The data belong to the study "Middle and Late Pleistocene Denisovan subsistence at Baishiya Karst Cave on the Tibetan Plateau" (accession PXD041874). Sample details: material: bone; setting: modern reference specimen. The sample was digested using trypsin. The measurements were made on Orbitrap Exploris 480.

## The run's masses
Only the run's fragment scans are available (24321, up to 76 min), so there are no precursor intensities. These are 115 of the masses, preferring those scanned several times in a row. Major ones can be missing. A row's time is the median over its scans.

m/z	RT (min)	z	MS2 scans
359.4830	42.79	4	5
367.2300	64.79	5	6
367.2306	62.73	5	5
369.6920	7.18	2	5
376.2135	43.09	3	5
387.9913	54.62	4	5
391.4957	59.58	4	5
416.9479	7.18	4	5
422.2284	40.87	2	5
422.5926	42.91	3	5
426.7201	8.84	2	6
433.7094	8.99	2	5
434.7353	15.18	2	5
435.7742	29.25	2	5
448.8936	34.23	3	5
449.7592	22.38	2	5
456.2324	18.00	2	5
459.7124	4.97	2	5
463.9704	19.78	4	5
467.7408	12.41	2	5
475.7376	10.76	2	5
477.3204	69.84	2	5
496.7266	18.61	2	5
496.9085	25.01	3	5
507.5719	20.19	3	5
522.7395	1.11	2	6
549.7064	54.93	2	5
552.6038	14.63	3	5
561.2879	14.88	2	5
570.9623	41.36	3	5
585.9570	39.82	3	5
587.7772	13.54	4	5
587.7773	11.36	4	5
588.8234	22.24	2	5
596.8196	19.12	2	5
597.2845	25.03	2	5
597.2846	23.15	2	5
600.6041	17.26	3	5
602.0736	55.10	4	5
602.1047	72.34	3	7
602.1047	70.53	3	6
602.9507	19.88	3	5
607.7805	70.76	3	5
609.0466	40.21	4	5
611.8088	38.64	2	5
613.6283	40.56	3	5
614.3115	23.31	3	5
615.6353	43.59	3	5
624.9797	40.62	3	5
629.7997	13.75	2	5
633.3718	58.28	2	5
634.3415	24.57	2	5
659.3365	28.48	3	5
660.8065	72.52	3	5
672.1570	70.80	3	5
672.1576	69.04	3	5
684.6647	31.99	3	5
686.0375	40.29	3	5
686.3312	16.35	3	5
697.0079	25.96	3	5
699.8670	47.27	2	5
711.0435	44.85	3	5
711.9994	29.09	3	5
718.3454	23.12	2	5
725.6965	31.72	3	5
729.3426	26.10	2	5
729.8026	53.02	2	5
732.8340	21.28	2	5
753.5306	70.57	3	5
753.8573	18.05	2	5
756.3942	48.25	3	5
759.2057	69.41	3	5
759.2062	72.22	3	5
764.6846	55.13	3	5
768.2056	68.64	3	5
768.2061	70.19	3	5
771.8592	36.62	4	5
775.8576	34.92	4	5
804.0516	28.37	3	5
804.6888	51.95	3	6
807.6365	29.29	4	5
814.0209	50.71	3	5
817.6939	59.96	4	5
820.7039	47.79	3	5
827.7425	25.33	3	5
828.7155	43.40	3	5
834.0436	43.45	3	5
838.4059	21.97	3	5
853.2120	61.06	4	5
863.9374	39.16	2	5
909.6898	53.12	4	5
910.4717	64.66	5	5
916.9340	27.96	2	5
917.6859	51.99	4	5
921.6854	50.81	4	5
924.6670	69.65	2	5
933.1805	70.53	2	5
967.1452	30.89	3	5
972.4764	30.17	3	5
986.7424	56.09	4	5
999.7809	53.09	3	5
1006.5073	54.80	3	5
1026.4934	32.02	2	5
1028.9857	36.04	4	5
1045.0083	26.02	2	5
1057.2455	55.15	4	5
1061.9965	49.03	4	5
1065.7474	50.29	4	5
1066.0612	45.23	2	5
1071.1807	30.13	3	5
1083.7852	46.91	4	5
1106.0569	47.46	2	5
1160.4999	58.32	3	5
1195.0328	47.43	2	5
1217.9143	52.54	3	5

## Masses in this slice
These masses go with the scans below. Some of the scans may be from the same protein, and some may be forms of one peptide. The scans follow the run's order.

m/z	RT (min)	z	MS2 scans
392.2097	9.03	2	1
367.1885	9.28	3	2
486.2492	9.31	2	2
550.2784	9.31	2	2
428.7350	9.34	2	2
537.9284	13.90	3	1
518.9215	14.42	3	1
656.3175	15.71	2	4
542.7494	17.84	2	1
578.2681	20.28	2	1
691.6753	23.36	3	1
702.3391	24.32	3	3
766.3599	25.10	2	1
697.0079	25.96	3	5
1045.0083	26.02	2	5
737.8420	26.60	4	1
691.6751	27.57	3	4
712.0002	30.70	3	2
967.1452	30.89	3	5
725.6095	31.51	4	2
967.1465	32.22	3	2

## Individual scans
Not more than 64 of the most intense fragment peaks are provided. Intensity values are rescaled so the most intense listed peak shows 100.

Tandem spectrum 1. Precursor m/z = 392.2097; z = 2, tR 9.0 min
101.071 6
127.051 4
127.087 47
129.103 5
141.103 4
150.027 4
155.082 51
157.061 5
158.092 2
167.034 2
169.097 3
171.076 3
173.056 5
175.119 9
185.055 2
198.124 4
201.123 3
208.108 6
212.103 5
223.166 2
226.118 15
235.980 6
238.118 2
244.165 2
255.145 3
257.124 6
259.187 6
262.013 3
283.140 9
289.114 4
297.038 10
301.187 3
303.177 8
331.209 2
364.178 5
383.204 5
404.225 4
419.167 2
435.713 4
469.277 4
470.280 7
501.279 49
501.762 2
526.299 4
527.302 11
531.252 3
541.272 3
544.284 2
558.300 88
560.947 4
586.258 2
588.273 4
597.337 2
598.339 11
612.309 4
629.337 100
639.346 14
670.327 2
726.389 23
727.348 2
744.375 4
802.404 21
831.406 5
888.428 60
Best match: GPAGPTGAR
Posterior probability: 0.99
Source protein: Collagen type I alpha 1 chain (COL1A1, A0A8C6G482, Moschus moschiferus)
Marked peaks: y1 (175.12), y3 (303.18), y4 (404.23), y5 (501.28), y6 (558.30), y7 (629.34), y8 (726.39), b2 (155.08), b3 (226.12), b4 (283.14), y1-17 (158.09), y6-17 (541.27), y7-17 (612.31), b3-18 (208.11), a2 (127.09), a3 (198.12), a4 (255.15), prec-18^2 (383.20), PA-28 internal (141.10), PA internal (169.10)

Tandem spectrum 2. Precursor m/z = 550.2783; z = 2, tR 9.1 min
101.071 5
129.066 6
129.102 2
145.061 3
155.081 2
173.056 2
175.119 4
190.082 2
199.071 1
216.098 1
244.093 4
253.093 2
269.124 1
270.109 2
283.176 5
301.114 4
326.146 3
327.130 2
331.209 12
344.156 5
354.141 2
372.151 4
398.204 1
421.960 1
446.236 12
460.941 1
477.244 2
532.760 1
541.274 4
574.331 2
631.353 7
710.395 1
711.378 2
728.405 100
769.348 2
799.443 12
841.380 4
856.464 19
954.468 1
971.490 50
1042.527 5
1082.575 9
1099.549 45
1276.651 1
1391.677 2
Best match: GADGAPGKDGVR
Posterior probability: 0.99
Source protein: Collagen type I alpha 1 chain (COL1A1, A0A8C6G482, Moschus moschiferus)
Marked peaks: y1 (175.12), y3 (331.21), y4 (446.24), y5 (574.33), y6 (631.35), y7 (728.41), y8 (799.44), y9 (856.46), y10 (971.49), y11 (1042.53), b2 (129.07), b3 (244.09), b4 (301.11), b5 (372.15), b9 (769.35), y7-18 (710.40), y7-17 (711.38), y10-17 (954.47), y10-18^2 (477.24), b5-18 (354.14), a2 (101.07), a3 (216.10), a5 (344.16), prec-18^2 (541.27), prec (1099.55), DG-28 internal (145.06), PG internal (155.08), DG internal (173.06), PGK internal (283.18), PGKD internal (398.20)

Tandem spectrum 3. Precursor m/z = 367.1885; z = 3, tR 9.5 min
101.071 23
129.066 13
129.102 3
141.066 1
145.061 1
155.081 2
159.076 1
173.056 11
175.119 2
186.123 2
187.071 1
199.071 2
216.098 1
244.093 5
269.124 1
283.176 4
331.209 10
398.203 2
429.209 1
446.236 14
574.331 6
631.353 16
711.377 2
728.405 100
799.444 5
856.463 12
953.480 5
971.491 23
Same neutral mass as scan 2, at another charge and at about the same time. Shared peaks include scan 2's y3, y4, y5, y6, y7, y8, y9 and y10.
Best match: GADGAPGKDGVR
Posterior probability: 0.99
Source protein: Collagen type I alpha 1 chain (COL1A1, A0A8C6G482, Moschus moschiferus)
Marked peaks: y1 (175.12), y3 (331.21), y4 (446.24), y5 (574.33), y6 (631.35), y7 (728.41), y8 (799.44), y9 (856.46), y10 (971.49), b2 (129.07), b3 (244.09), y4-17 (429.21), y7-17 (711.38), y10-18 (953.48), a2 (101.07), a3 (216.10), DG-28 internal (145.06), PG internal (155.08), AD-28 internal (159.08), DG internal (173.06), GK internal (186.12), AD internal (187.07), PGK internal (283.18), PGKD internal (398.20)

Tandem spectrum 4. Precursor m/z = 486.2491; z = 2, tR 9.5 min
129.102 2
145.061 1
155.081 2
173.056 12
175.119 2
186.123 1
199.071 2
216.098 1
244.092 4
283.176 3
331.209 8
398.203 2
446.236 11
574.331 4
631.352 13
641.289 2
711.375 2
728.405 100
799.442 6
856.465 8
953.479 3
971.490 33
Against scan 2, this peptide measures about 128.06 Da lighter. Recurring here: scan 2's y1, y3, y4, y5, y6, y7, y8 and y9. Shifted by that mass: that scan's b4 to 173.06 (b2 here), b5 to 244.09 (b3 here), b9 to 641.29 (b7 here).
Best match: DGAPGKDGVR
Posterior probability: 0.99
Source protein: Collagen type I alpha 1 chain (COL1A1, A0A8C6G482, Moschus moschiferus)
Marked peaks: y1 (175.12), y3 (331.21), y4 (446.24), y5 (574.33), y6 (631.35), y7 (728.41), y8 (799.44), y9 (856.47), b2 (173.06), b3 (244.09), b7 (641.29), y7-17 (711.38), a2 (145.06), a3 (216.10), prec (971.49), PG internal (155.08), GK internal (186.12), PGK internal (283.18), PGKD internal (398.20)

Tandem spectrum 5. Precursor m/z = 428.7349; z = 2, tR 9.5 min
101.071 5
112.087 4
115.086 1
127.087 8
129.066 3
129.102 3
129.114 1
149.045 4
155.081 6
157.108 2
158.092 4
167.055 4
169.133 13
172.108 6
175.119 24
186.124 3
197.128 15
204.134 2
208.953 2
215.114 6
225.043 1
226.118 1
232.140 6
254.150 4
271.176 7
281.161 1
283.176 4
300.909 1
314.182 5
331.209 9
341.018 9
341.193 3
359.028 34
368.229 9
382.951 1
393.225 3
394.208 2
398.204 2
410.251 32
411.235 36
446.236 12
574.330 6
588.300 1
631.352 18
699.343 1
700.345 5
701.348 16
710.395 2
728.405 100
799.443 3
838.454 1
Relative to scan 4, the neutral mass is about 115.03 Da lighter. The peaks in common include that scan's y1, y3, y4, y5, y6, y7 and y8. Moved by the same mass: scan 4's b3 to 129.07 (b2 here).
Best match: GAPGKDGVR
Posterior probability: 0.98
Source protein: Collagen type I alpha 1 chain (COL1A1, A0A8C6G482, Moschus moschiferus)
Marked peaks: y1 (175.12), y3 (331.21), y4 (446.24), y5 (574.33), y6 (631.35), y7 (728.41), y8 (799.44), b2 (129.07), b3 (226.12), b5 (411.24), y1-18 (157.11), y1-17 (158.09), y3-17 (314.18), y7-18 (710.40), b5-18 (393.23), b5-17 (394.21), a2 (101.07), PG-28 internal (127.09), PG internal (155.08), GK internal (186.12), PGK internal (283.18), PGKD internal (398.20), imm R-17 (112.09), imm R (129.11)

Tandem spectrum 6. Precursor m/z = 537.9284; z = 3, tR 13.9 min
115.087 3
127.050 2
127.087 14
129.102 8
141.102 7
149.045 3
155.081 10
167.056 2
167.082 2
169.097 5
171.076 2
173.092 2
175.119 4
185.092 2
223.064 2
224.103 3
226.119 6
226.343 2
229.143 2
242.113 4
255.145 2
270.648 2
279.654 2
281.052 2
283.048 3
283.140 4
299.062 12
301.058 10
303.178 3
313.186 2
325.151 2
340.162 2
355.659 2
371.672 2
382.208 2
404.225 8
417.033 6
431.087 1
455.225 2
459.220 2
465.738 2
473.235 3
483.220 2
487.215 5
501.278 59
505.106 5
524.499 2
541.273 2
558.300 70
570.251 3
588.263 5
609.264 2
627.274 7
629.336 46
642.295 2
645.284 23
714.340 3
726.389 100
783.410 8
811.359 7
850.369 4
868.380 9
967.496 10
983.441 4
Relative to scan 1, the neutral mass is about 828.36 Da heavier. Recurring here: scan 1's y1, y3, y4, y5, y6, y7 and y8. Moved by the same mass: that scan's b2 to 983.44 (b11 here).
Best match: GDKGETGPSGPAGPTGAR
Posterior probability: 0.99
Source protein: Collagen type I alpha 1 chain (COL1A1, A0A8C6G482, Moschus moschiferus)
Marked peaks: y1 (175.12), y3 (303.18), y4 (404.23), y5 (501.28), y6 (558.30), y6^2 (279.65), y7 (629.34), y8 (726.39), y9 (783.41), y11 (967.50), b5 (487.22), b6 (588.26), b7 (645.28), b8^2 (371.67), b11 (983.44), y6-17 (541.27), y6-18^2 (270.65), b3-18 (283.14), b4-18 (340.16), b4-17^2 (171.08), b6-18 (570.25), b7-18 (627.27), b9-18 (811.36), b10-18 (868.38), b11-18^2 (483.22), a5 (459.22), GP-28 internal (127.09), PA-28 internal (141.10), GP internal (155.08), PS-18 internal (167.08), PA internal (169.10), PS internal (185.09), GPS-18 internal (224.10), GPA internal (226.12), GPS internal (242.11)

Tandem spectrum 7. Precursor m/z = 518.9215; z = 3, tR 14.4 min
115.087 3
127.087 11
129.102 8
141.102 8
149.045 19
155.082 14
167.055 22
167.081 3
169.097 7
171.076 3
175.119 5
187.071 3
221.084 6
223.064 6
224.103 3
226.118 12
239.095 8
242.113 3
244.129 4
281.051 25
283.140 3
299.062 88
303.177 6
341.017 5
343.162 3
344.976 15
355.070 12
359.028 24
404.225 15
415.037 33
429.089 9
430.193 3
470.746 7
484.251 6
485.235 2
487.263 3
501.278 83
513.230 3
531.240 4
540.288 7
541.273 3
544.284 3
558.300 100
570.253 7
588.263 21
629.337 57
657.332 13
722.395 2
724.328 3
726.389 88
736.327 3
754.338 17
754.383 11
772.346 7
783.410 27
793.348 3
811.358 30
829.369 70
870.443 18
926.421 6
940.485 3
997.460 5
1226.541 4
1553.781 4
Against scan 6, the neutral mass is about 57.02 Da lighter. The peaks in common include that scan's y1, y3, y4, y5, y6, y7, y8 and y9. Shifted by that mass, divided by the ion's charge: scan 6's b5 to 430.19 (b4 here), b6 to 531.24 (b5 here), b7 to 588.26 (b6 here), b8^2 to 343.16 (b7^2 here), b11 to 926.42 (b10 here).
Best match: DKGETGPSGPAGPTGAR
Posterior probability: 0.99
Source protein: Collagen type I alpha 1 chain (COL1A1, A0A8C6G482, Moschus moschiferus)
Marked peaks: y1 (175.12), y3 (303.18), y4 (404.23), y5 (501.28), y6 (558.30), y7 (629.34), y8 (726.39), y9 (783.41), y10 (870.44), y11^2 (484.25), b2 (244.13), b4 (430.19), b5 (531.24), b6 (588.26), b7^2 (343.16), b8 (772.35), b9 (829.37), b10 (926.42), b11 (997.46), y6-18 (540.29), y6-17 (541.27), b2-18 (226.12), b3-18 (283.14), b5-18 (513.23), b6-18 (570.25), b8-18 (754.34), b9-18 (811.36), GP-28 internal (127.09), PA-28 internal (141.10), GP internal (155.08), PA internal (169.10), GE internal (187.07), GPS-18 internal (224.10), GPS internal (242.11)

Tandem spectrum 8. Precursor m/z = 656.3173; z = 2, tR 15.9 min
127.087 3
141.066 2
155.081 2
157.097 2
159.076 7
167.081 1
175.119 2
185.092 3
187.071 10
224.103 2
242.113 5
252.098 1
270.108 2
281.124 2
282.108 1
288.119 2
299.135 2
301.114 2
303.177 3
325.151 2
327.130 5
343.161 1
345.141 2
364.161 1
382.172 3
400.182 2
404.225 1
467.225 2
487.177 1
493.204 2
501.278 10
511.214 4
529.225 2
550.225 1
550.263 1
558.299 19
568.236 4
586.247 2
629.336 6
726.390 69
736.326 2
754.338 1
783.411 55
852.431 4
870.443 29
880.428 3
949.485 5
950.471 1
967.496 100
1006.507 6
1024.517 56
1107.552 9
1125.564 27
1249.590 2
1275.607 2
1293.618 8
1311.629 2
Compared with scan 7, this peptide measures about 243.12 Da lighter. Recurring here: that scan's y3, y4, y5, y6, y7, y8, y9 and y10. Moved by the same mass: that scan's b4 to 187.07 (b2 here), b5 to 288.12 (b3 here), b6 to 345.14 (b4 here), b8 to 529.23 (b6 here), b9 to 586.25 (b7 here).
Best match: GETGPSGPAGPTGAR
Posterior probability: 0.99
Source protein: Collagen type I alpha 1 chain (COL1A1, A0A8C6G482, Moschus moschiferus)
Marked peaks: y1 (175.12), y3 (303.18), y4 (404.23), y5 (501.28), y6 (558.30), y7 (629.34), y8 (726.39), y9 (783.41), y10 (870.44), y11 (967.50), y12 (1024.52), y13 (1125.56), b2 (187.07), b3 (288.12), b4 (345.14), b6 (529.23), b7 (586.25), b9 (754.34), y10-18 (852.43), y11-18 (949.49), y11-17 (950.47), y12-18 (1006.51), y13-18 (1107.55), b3-18 (270.11), b4-18 (327.13), b6-18 (511.21), b7-18 (568.24), b9-18 (736.33), a2 (159.08), prec (1311.63), GP-28 internal (127.09), GP internal (155.08), PS-28 internal (157.10), PS-18 internal (167.08), PS internal (185.09), GPS-18 internal (224.10), GPS internal (242.11), GPSG internal (299.14), TGPS internal (343.16), PSGPAG internal (467.23)

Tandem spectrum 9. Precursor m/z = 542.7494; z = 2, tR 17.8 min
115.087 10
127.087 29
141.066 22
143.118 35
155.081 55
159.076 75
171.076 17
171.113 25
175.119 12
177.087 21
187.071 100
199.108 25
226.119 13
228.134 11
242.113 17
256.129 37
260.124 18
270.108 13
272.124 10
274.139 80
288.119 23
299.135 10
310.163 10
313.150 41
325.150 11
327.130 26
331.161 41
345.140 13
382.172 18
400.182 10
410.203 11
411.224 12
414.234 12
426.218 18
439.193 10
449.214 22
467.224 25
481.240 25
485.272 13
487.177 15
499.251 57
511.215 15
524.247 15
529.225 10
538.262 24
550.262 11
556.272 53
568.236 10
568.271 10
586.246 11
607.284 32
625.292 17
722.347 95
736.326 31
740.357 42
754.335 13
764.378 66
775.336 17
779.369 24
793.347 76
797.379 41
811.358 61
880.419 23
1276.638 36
Relative to scan 8, this peptide measures about 227.14 Da lighter. Shared peaks include scan 8's b2, b3, b4, b6, b7 and b9. Moved by the same mass: that scan's y4 to 177.09 (y2 here), y5 to 274.14 (y3 here), y6 to 331.16 (y4 here), y8 to 499.25 (y6 here), y9 to 556.27 (y7 here).
Best match: GETGPSGPAGPTG
Posterior probability: 0.99
Source protein: Collagen type I alpha 1 chain (COL1A1, A0A8C6G482, Moschus moschiferus)
Marked peaks: y2 (177.09), y3 (274.14), y4 (331.16), y6 (499.25), y7 (556.27), y9 (740.36), y10 (797.38), b2 (187.07), b3 (288.12), b4 (345.14), b6 (529.23), b7 (586.25), b9 (754.34), b10 (811.36), y3-18 (256.13), y4-18 (313.15), y6-18 (481.24), y7-18 (538.26), y8-18 (625.29), y9-18 (722.35), y10-18 (779.37), y11-18 (880.42), b3-18 (270.11), b4-18 (327.13), b6-18 (511.22), b7-18 (568.24), b9-18 (736.33), b10-18 (793.35), a2 (159.08), a3 (260.12), GP-28 internal (127.09), GP internal (155.08), PT-28 internal (171.11), PT internal (199.11), GPA internal (226.12), GPS internal (242.11), GPSG internal (299.14), PSGPA internal (410.20), PSGPAG internal (467.22)

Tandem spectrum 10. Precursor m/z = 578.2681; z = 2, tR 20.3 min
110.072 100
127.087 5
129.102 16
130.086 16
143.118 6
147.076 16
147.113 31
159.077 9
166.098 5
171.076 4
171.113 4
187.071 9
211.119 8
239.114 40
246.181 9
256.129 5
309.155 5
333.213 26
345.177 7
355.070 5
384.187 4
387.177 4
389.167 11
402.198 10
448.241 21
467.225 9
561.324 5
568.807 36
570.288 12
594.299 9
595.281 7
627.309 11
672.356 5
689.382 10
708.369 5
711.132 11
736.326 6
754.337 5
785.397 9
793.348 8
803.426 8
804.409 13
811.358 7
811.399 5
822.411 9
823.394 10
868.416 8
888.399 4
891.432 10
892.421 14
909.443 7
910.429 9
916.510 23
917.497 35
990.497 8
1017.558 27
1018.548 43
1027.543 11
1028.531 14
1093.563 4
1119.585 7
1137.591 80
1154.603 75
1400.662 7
Compared with scan 9, this peptide measures about 71.04 Da heavier. Shared peaks include that scan's b2, b9 and b10. Moved by the same mass: that scan's y3 to 345.18 (y4 here), y4 to 402.20 (y5 here), y6 to 570.29 (y7 here), y7 to 627.31 (y8 here), y9 to 811.40 (y10 here).
Best match: GETGPSGPAGPTGA
Posterior probability: 0.90
Source protein: Collagen type I alpha 1 chain (COL1A1, A0A8C6G482, Moschus moschiferus)
Marked peaks: y2 (147.08), y4 (345.18), y5 (402.20), y7 (570.29), y8 (627.31), y10 (811.40), y11 (868.42), b2 (187.07), b9 (754.34), b10 (811.36), y5-18 (384.19), b9-18 (736.33), b10-18 (793.35), a2 (159.08)

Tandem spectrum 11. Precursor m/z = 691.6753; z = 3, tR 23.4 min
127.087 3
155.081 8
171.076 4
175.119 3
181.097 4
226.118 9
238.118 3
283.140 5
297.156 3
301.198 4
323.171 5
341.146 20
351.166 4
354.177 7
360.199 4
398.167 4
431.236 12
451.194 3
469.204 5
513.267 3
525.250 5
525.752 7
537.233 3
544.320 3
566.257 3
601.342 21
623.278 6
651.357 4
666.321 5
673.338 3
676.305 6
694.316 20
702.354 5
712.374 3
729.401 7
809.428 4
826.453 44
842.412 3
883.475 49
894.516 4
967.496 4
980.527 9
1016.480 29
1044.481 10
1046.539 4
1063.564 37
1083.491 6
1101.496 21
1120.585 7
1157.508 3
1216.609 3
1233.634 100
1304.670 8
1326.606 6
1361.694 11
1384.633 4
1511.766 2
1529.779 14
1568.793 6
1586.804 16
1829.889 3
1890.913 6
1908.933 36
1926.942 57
Best match: GAPGADGPAGAP(ox)GTPGPQGIAGQR
Posterior probability: 0.70
Source protein: Collagen type I alpha 1 chain (COL1A1, A0A8C6G482, Moschus moschiferus), if the peptide is right
Marked peaks: y1 (175.12), y3 (360.20), y4 (431.24), y5 (544.32), y6 (601.34), y7 (729.40), y8 (826.45), y9 (883.48), y10 (980.53), b3 (226.12), b4 (283.14), b5 (354.18), b6 (469.20), b8 (623.28), b9 (694.32), y7-17 (712.37), y8-17 (809.43), y11-18 (1063.56), y12-18 (1120.59), y13-18 (1233.63), y14-18 (1304.67), y15-18 (1361.69), y17-18 (1529.78), y18-18 (1586.80), y21-18 (1829.89), y22-18 (1926.94), b6-18 (451.19), b9-18 (676.31), b17-18 (1326.61), a9 (666.32), PG-28 internal (127.09), PG internal (155.08), P(ox)G internal (171.08), APGA internal (297.16), PGAD internal (341.15), PGADG internal (398.17)

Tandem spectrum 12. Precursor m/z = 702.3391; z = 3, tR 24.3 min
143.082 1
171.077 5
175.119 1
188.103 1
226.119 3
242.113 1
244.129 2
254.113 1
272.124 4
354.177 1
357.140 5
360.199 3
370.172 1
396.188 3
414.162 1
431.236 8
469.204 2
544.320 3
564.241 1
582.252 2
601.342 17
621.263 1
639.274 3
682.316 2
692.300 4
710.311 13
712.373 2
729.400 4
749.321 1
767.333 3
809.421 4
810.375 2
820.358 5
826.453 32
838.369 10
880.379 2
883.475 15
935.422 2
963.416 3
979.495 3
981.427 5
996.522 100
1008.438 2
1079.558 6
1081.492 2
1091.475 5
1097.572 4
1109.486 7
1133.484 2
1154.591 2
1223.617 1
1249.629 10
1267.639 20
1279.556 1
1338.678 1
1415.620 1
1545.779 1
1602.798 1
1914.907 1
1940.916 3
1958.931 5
Best match: GAP(ox)GADGPAGAP(ox)GTP(ox)GPQGIAGQR
Posterior probability: 0.30
Could also be: GAPGADGP(ox)AGAP(ox)GTP(ox)GPQGIAGQR (0.25)
Source protein: Collagen type I alpha 1 chain (COL1A1, A0A8C6G482, Moschus moschiferus), if the peptide is right
Marked peaks for the first candidate: y1 (175.12), y3 (360.20), y4 (431.24), y5 (544.32), y6 (601.34), y7 (729.40), y8 (826.45), y9 (883.48), y10 (996.52), y11 (1097.57), y12 (1154.59), y13 (1267.64), y14 (1338.68), b3 (242.11), b5 (370.17), b8 (639.27), b9 (710.31), b10 (767.33), b11 (838.37), b13 (1008.44), b14 (1109.49), b16 (1279.56), y7-17 (712.37), y8-17 (809.42), y10-17 (979.50), y11-18 (1079.56), y13-18 (1249.63), y17-18 (1545.78), y18-18 (1602.80), y22-18 (1958.93), b8-18 (621.26), b9-18 (692.30), b10-18 (749.32), b11-18 (820.36), b14-18 (1091.48), a9 (682.32), a11 (810.38), a14 (1081.49), P(ox)G-28 internal (143.08), P(ox)G internal (171.08), PQ internal (226.12), P(ox)GT-18 internal (254.11), P(ox)GT internal (272.12), P(ox)GAD internal (357.14), P(ox)GPQ internal (396.19), P(ox)GADG internal (414.16)

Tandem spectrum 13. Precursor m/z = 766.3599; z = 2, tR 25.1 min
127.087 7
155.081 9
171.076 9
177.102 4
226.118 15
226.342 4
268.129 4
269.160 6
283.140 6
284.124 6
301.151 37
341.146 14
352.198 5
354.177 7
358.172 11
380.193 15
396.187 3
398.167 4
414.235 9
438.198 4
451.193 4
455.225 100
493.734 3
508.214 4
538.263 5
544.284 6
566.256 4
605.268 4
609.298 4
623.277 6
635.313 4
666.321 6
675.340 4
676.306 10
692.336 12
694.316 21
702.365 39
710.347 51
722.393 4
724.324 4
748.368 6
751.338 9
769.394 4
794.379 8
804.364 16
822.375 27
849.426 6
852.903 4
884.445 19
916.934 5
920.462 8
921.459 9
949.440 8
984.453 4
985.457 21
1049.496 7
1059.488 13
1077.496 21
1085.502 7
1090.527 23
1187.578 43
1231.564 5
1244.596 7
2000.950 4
Best match: GAPGADGPAGAPGTPGPQG
Posterior probability: 0.99
Source protein: Collagen type I alpha 1 chain (COL1A1, A0A8C6G482, Moschus moschiferus)
Marked peaks: y3 (301.15), y4 (358.17), y5 (455.23), y8 (710.35), b3 (226.12), b4 (283.14), b5 (354.18), b8 (623.28), b9 (694.32), b10 (751.34), b11 (822.38), b14 (1077.50), b16 (1231.56), y3-17 (284.12), y4-17 (341.15), y5-17 (438.20), y6-18 (538.26), y8-18 (692.34), b6-18 (451.19), b7-18 (508.21), b8-18 (605.27), b9-18 (676.31), b11-18 (804.36), b14-18 (1059.49), a9 (666.32), a11 (794.38), a14 (1049.50), PG-28 internal (127.09), PG internal (155.08), PGPQ internal (380.19), PGADG internal (398.17)

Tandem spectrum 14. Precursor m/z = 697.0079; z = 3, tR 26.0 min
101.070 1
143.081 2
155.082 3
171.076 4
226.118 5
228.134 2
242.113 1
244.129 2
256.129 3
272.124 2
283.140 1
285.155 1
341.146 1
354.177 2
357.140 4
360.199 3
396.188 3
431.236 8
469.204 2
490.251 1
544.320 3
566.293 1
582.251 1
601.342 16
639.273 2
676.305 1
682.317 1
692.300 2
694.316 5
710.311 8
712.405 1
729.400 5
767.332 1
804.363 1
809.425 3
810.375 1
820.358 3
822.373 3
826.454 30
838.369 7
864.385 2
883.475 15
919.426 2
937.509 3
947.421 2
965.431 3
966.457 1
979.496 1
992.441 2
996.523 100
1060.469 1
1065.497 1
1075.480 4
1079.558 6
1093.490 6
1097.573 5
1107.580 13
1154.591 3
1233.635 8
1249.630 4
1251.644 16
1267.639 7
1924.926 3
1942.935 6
Relative to scan 13, this peptide measures about 557.30 Da heavier. Shared peaks include scan 13's b3, b4 and b5.
Best match: GAPGADGP(ox)AGAPGTP(ox)GPQGIAGQR
Posterior probability: 0.70
Source protein: Collagen type I alpha 1 chain (COL1A1, A0A8C6G482, Moschus moschiferus), if the peptide is right
Marked peaks: y3 (360.20), y4 (431.24), y5 (544.32), y6 (601.34), y7 (729.40), y8 (826.45), y9 (883.48), y10 (996.52), y11 (1097.57), y12 (1154.59), y13 (1251.64), b3 (226.12), b4 (283.14), b5 (354.18), b6 (469.20), b8 (639.27), b9 (710.31), b10 (767.33), b11 (838.37), b13 (992.44), b14 (1093.49), y8-17 (809.43), y10-17 (979.50), y10-17^2 (490.25), y11-18 (1079.56), y13-18 (1233.64), y22-18 (1942.94), b9-18 (692.30), b11-18 (820.36), b14-18 (1075.48), a2 (101.07), a9 (682.32), a11 (810.38), a14 (1065.50), GP(ox)-28 internal (143.08), PG internal (155.08), GP(ox) internal (171.08), GP(ox)A internal (242.11), PGT internal (256.13), GTP(ox) internal (272.12), PGAD internal (341.15), ADGP(ox) internal (357.14), P(ox)GPQ internal (396.19), P(ox)GPQGI internal (566.29)

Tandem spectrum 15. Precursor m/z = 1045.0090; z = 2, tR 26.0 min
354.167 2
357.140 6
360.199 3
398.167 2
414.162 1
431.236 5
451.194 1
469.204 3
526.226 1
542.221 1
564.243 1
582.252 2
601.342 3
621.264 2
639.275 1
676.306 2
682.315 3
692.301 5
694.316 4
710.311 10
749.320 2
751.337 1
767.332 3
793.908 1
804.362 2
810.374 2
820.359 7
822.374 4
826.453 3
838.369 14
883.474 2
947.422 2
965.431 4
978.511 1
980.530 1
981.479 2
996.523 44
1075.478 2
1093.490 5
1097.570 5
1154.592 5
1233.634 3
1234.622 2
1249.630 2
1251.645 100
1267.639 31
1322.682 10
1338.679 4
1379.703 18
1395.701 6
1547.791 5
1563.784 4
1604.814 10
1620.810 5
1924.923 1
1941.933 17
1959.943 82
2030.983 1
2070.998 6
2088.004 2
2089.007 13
Best match: GAPGADGP(ox)AGAPGTP(ox)GPQGIAGQR
Posterior probability: 0.65
Could also be: GAP(ox)GADGPAGAPGTP(ox)GPQGIAGQR (0.05)
Source protein: Collagen type I alpha 1 chain (COL1A1, A0A8C6G482, Moschus moschiferus), if the peptide is right
Marked peaks for the first candidate: y3 (360.20), y4 (431.24), y6 (601.34), y8 (826.45), y9 (883.47), y10 (996.52), y11 (1097.57), y12 (1154.59), y13 (1251.65), y14 (1322.68), y15 (1379.70), y17 (1563.78), y18 (1620.81), b6 (469.20), b7 (526.23), b8 (639.28), b9 (710.31), b10 (767.33), b11 (838.37), b14 (1093.49), y13-18 (1233.63), y13-17 (1234.62), b6-18 (451.19), b8-18 (621.26), b9-18 (692.30), b10-18 (749.32), b11-18 (820.36), b14-18 (1075.48), a9 (682.32), a11 (810.37), prec (2089.01), ADGP(ox) internal (357.14), PGADG internal (398.17)

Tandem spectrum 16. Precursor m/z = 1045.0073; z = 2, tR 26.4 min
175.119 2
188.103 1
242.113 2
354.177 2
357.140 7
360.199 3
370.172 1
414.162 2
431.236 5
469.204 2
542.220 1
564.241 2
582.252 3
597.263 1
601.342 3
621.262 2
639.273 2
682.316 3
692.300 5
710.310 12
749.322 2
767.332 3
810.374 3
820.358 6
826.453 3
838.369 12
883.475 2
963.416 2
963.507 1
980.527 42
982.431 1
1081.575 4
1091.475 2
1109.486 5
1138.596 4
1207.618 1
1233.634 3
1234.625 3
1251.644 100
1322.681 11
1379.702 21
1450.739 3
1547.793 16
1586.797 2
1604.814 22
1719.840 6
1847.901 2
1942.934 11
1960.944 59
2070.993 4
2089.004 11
Best match: GAP(ox)GADGPAGAP(ox)GTPGPQGIAGQR
Posterior probability: 0.90
Source protein: Collagen type I alpha 1 chain (COL1A1, A0A8C6G482, Moschus moschiferus)
Marked peaks: y1 (175.12), y3 (360.20), y4 (431.24), y6 (601.34), y8 (826.45), y9 (883.48), y10 (980.53), y11 (1081.58), y12 (1138.60), y13 (1251.64), y14 (1322.68), y15 (1379.70), y16 (1450.74), y17 (1547.79), y18 (1604.81), y19 (1719.84), y21 (1847.90), y22 (1960.94), b3 (242.11), b5 (370.17), b7 (542.22), b8 (639.27), b9 (710.31), b10 (767.33), b11 (838.37), b14 (1109.49), y10-17 (963.51), y13-18 (1233.63), y13-17 (1234.63), y18-18 (1586.80), y22-18 (1942.93), b8-18 (621.26), b9-18 (692.30), b10-18 (749.32), b11-18 (820.36), b14-18 (1091.48), a9 (682.32), a11 (810.37), prec (2089.00), P(ox)GAD internal (357.14), P(ox)GADG internal (414.16)

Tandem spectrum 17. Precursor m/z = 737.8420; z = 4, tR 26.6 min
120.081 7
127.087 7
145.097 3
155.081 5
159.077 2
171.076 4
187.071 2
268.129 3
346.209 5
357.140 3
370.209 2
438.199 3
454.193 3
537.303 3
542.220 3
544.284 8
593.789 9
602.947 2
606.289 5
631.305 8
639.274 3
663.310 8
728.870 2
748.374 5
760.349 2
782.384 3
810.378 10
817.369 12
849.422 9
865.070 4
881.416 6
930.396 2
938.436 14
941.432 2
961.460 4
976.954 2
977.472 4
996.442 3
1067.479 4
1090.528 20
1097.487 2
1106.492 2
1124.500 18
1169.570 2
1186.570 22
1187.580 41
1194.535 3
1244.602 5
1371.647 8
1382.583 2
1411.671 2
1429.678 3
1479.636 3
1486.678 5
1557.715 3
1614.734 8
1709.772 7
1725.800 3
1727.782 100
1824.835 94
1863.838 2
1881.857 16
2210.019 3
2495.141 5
Best match: GEP(ox)GPP(ox)GPAGFAGPP(ox)GADGQP(ox)GAKGEP(ox)GDAGAK
Posterior probability: 0.35
Source protein: Collagen type I alpha 1 chain (COL1A1, A0A8C6G482, Moschus moschiferus), if the peptide is right
Marked peaks: y4 (346.21), y7 (631.31), y8 (760.35), y9 (817.37), y13 (1186.57), y13^2 (593.79), y15 (1371.65), y16 (1486.68), y17 (1557.72), y18 (1614.73), y19 (1727.78), y20 (1824.84), y21 (1881.86), y21^2 (941.43), y22^2 (976.95), y28 (2495.14), b2 (187.07), b4 (357.14), b5 (454.19), b11 (996.44), b12 (1067.48), b13 (1124.50), y19-18 (1709.77), y21-18 (1863.84), y25-18 (2210.02), b13-18 (1106.49), a2 (159.08), GP-28 internal (127.09), GP internal (155.08), P(ox)G internal (171.08), P(ox)GP internal (268.13), P(ox)GAK internal (370.21), P(ox)GPP(ox)G internal (438.20), P(ox)GADGQ internal (542.22), imm F (120.08)

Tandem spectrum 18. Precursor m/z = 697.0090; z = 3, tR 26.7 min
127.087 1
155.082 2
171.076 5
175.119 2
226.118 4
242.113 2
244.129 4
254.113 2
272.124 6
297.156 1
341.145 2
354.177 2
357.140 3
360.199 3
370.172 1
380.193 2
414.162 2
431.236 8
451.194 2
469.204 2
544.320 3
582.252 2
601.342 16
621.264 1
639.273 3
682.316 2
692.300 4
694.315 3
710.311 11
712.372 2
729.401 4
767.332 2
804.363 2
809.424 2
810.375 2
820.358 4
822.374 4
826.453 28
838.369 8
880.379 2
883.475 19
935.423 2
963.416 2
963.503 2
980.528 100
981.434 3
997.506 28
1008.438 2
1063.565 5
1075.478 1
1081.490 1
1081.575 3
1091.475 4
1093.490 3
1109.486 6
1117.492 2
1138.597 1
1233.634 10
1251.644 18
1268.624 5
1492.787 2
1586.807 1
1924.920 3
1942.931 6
Same neutral mass as scan 16, at another charge and at about the same time. A modification may sit on another residue here, which would move the fragments between the two sites. Recurring here: that scan's y4, y6, y8, y9, y10, y11, y12 and y13.
Best match: GAPGADGP(ox)AGAP(ox)GTPGPQGIAGQR
Posterior probability: 0.55
Source protein: Collagen type I alpha 1 chain (COL1A1, A0A8C6G482, Moschus moschiferus), if the peptide is right
Marked peaks: y1 (175.12), y3 (360.20), y4 (431.24), y5 (544.32), y6 (601.34), y7 (729.40), y8 (826.45), y9 (883.48), y10 (980.53), y11 (1081.58), y12 (1138.60), y13 (1251.64), b3 (226.12), b5 (354.18), b6 (469.20), b8 (639.27), b9 (710.31), b10 (767.33), b11 (838.37), b13 (1008.44), b14 (1109.49), y7-17 (712.37), y8-17 (809.42), y10-17 (963.50), y11-18 (1063.57), y13-18 (1233.63), y22-18 (1942.93), b6-18 (451.19), b8-18 (621.26), b9-18 (692.30), b11-18 (820.36), b14-18 (1091.48), a9 (682.32), a11 (810.38), a14 (1081.49), PG-28 internal (127.09), PG internal (155.08), GP(ox) internal (171.08), GP(ox)A internal (242.11), P(ox)GT-18 internal (254.11), P(ox)GT internal (272.12), APGA internal (297.16), PGAD internal (341.15), ADGP(ox) internal (357.14), PGPQ internal (380.19)

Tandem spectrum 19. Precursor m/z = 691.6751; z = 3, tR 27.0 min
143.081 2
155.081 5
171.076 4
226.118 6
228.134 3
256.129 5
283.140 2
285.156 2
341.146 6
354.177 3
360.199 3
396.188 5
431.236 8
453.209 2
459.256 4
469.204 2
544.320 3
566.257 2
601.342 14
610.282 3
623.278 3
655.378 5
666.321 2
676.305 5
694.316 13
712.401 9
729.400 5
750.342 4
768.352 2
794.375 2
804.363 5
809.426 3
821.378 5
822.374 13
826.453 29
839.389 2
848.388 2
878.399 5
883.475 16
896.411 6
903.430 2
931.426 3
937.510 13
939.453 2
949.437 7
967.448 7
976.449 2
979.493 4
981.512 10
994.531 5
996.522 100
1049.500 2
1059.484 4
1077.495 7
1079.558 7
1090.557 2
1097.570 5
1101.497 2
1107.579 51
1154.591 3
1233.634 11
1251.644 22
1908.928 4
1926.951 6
Relative to scan 16, the neutral mass is about 16.00 Da lighter. The peaks in common include that scan's y3, y4, y6, y8, y9 and y13. Moved by the same mass: scan 16's b3 to 226.12, b5 to 354.18, b8 to 623.28, b9 to 694.32, b11 to 822.37.
Best match: GAPGADGPAGAPGTP(ox)GPQGIAGQR
Posterior probability: 0.90
Source protein: Collagen type I alpha 1 chain (COL1A1, A0A8C6G482, Moschus moschiferus)
Marked peaks: y3 (360.20), y4 (431.24), y5 (544.32), y6 (601.34), y7 (729.40), y8 (826.45), y9 (883.48), y10 (996.52), y11 (1097.57), y12 (1154.59), y13 (1251.64), b3 (226.12), b4 (283.14), b5 (354.18), b6 (469.20), b8 (623.28), b9 (694.32), b11 (822.37), b13 (976.45), b14 (1077.50), y8-17 (809.43), y10-17 (979.49), y11-18 (1079.56), y13-18 (1233.63), y22-18 (1926.95), b9-18 (676.31), b11-18 (804.36), b14-18 (1059.48), a9 (666.32), a11 (794.38), a14 (1049.50), P(ox)G-28 internal (143.08), PG internal (155.08), P(ox)G internal (171.08), PGT internal (256.13), PGAD internal (341.15), P(ox)GPQ internal (396.19), P(ox)GPQG internal (453.21)

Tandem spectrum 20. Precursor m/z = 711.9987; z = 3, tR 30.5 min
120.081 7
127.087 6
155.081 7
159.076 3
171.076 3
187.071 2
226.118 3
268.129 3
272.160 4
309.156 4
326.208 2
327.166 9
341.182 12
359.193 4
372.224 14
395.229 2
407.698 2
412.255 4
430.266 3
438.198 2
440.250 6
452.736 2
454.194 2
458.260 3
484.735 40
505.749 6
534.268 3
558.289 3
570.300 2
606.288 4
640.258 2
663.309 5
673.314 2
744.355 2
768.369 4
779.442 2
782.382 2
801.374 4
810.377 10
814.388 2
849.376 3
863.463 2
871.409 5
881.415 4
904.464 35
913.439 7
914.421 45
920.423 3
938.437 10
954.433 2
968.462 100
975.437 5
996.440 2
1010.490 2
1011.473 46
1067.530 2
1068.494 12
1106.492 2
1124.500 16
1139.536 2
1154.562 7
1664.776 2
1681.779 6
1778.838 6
Best match: GEP(ox)GPP(ox)GPAGFAGPP(ox)GADGQPGAK
Posterior probability: 0.30
Source protein: Collagen type I alpha 1 chain (COL1A1, A0A8C6G482, Moschus moschiferus), if the peptide is right
Marked peaks: y4 (372.22), y10 (913.44), y11 (1010.49), y11^2 (505.75), b2 (187.07), b5 (454.19), b10 (849.38), b11 (996.44), b13 (1124.50), y9-18 (782.38), y15-17^2 (663.31), b13-18 (1106.49), a2 (159.08), imm F (120.08)

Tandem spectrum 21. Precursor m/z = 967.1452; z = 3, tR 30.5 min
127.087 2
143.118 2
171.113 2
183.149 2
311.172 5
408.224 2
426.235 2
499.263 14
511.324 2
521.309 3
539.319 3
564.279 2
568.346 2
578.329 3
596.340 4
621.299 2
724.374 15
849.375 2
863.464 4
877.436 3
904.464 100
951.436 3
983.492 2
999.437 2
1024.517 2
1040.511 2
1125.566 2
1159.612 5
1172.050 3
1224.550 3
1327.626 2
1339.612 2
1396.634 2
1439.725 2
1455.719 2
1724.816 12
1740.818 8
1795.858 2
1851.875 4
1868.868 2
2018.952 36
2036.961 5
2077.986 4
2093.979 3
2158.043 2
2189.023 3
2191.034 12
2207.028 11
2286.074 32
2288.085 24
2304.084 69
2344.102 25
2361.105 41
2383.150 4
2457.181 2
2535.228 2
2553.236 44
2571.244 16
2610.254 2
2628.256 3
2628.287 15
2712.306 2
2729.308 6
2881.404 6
Best match: GLTGPIGPP(ox)GPAGAP(ox)GDKGETGPSGPAGP(ox)TGAR
Posterior probability: 0.55
Could also be: GLTGPIGPP(ox)GPAGAP(ox)GDKGETGPSGP(ox)AGPTGAR (0.15)
Source protein: Collagen type I alpha 1 chain (COL1A1, A0A8C6G482, Moschus moschiferus), if the peptide is right
Marked peaks for the first candidate: y11 (983.49), y12 (1040.51), y15 (1327.63), y16 (1455.72), y19 (1740.82), y21 (1868.87), y23 (2036.96), y24 (2093.98), y25 (2207.03), y26 (2304.08), y27 (2361.11), y29 (2571.24), y30 (2628.26), y31 (2729.31), b2 (171.11), b5 (426.24), b6 (539.32), b7 (596.34), b10 (863.46), b14 (1159.61), b25 (2158.04), b28 (2383.15), y5-18 (499.26), y8-18 (724.37), y23-18 (2018.95), y25-18 (2189.02), y26-18 (2286.07), y27-18^2 (1172.05), y28-17 (2457.18), y29-18 (2553.24), y30-18 (2610.25), y31-17 (2712.31), b4-18 (311.17), b5-18 (408.22), b6-18 (521.31), b7-18 (578.33), a2 (143.12), a6 (511.32), a7 (568.35)

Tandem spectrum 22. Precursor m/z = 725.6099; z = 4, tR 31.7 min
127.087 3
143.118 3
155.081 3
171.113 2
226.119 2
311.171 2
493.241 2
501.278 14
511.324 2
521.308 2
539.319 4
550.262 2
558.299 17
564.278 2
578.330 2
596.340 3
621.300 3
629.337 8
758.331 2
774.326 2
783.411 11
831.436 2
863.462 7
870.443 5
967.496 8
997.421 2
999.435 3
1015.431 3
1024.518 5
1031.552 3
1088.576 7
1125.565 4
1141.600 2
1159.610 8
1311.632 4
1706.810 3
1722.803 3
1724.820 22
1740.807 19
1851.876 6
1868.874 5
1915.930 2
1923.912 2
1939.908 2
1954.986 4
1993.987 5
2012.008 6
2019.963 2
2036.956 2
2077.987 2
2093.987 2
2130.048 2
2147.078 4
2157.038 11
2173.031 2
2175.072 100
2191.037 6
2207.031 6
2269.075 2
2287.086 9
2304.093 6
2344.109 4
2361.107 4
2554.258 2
Best match: unidentified

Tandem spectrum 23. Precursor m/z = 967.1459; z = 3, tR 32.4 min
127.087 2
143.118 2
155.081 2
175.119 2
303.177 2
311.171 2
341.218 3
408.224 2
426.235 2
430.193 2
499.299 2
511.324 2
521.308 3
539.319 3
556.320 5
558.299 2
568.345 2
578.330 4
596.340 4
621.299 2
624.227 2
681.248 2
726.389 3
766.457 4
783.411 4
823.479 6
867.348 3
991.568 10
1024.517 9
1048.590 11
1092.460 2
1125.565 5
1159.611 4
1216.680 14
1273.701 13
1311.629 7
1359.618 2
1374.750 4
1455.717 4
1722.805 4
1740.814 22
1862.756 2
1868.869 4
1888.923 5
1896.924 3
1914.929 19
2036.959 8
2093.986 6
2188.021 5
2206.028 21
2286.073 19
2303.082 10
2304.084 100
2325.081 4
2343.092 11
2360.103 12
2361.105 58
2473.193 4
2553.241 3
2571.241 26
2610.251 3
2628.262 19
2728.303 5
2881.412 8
Best match: unidentified

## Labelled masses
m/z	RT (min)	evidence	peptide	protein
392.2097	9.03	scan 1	GPAGPTGAR	COL1A1
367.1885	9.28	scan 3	GADGAPGKDGVR	COL1A1
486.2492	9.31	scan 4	DGAPGKDGVR	COL1A1
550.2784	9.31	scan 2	GADGAPGKDGVR	COL1A1
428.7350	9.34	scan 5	GAPGKDGVR	COL1A1
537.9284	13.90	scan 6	GDKGETGPSGPAGPTGAR	COL1A1
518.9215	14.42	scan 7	DKGETGPSGPAGPTGAR	COL1A1
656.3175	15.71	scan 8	GETGPSGPAGPTGAR	COL1A1
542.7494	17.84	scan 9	GETGPSGPAGPTG	COL1A1
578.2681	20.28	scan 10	GETGPSGPAGPTGA	COL1A1
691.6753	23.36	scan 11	GAPGADGPAGAP(ox)GTPGPQGIAGQR (uncertain)	COL1A1, if the peptide is right
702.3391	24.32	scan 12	GAP(ox)GADGPAGAP(ox)GTP(ox)GPQGIAGQR (only a guess)	COL1A1, if the peptide is right
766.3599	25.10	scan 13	GAPGADGPAGAPGTPGPQG	COL1A1
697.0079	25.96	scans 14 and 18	GAPGADGP(ox)AGAPGTP(ox)GPQGIAGQR (uncertain)	COL1A1, if the peptide is right
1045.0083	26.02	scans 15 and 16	GAP(ox)GADGPAGAP(ox)GTPGPQGIAGQR	COL1A1
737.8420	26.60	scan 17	GEP(ox)GPP(ox)GPAGFAGPP(ox)GADGQP(ox)GAKGEP(ox)GDAGAK (only a guess)	COL1A1, if the peptide is right
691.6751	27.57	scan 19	GAPGADGPAGAPGTP(ox)GPQGIAGQR	COL1A1
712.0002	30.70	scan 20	GEP(ox)GPP(ox)GPAGFAGPP(ox)GADGQPGAK (only a guess)	COL1A1, if the peptide is right
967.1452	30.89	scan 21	GLTGPIGPP(ox)GPAGAP(ox)GDKGETGPSGPAGP(ox)TGAR (uncertain)	COL1A1, if the peptide is right
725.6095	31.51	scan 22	unknown	-
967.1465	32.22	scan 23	unknown	-

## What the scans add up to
- Scans 1, 2, 3, 4, 5, 6, 7, 8, 9, 10, 13, 16 and 19: 11 peptides of Collagen type I alpha 1 chain (COL1A1, A0A8C6G482, Moschus moschiferus). These scans cover residues 751-762, 778-795 and 934-957 of its 1463 residues. Scans 11, 12, 14, 15, 17, 18, 20 and 21 may belong here too.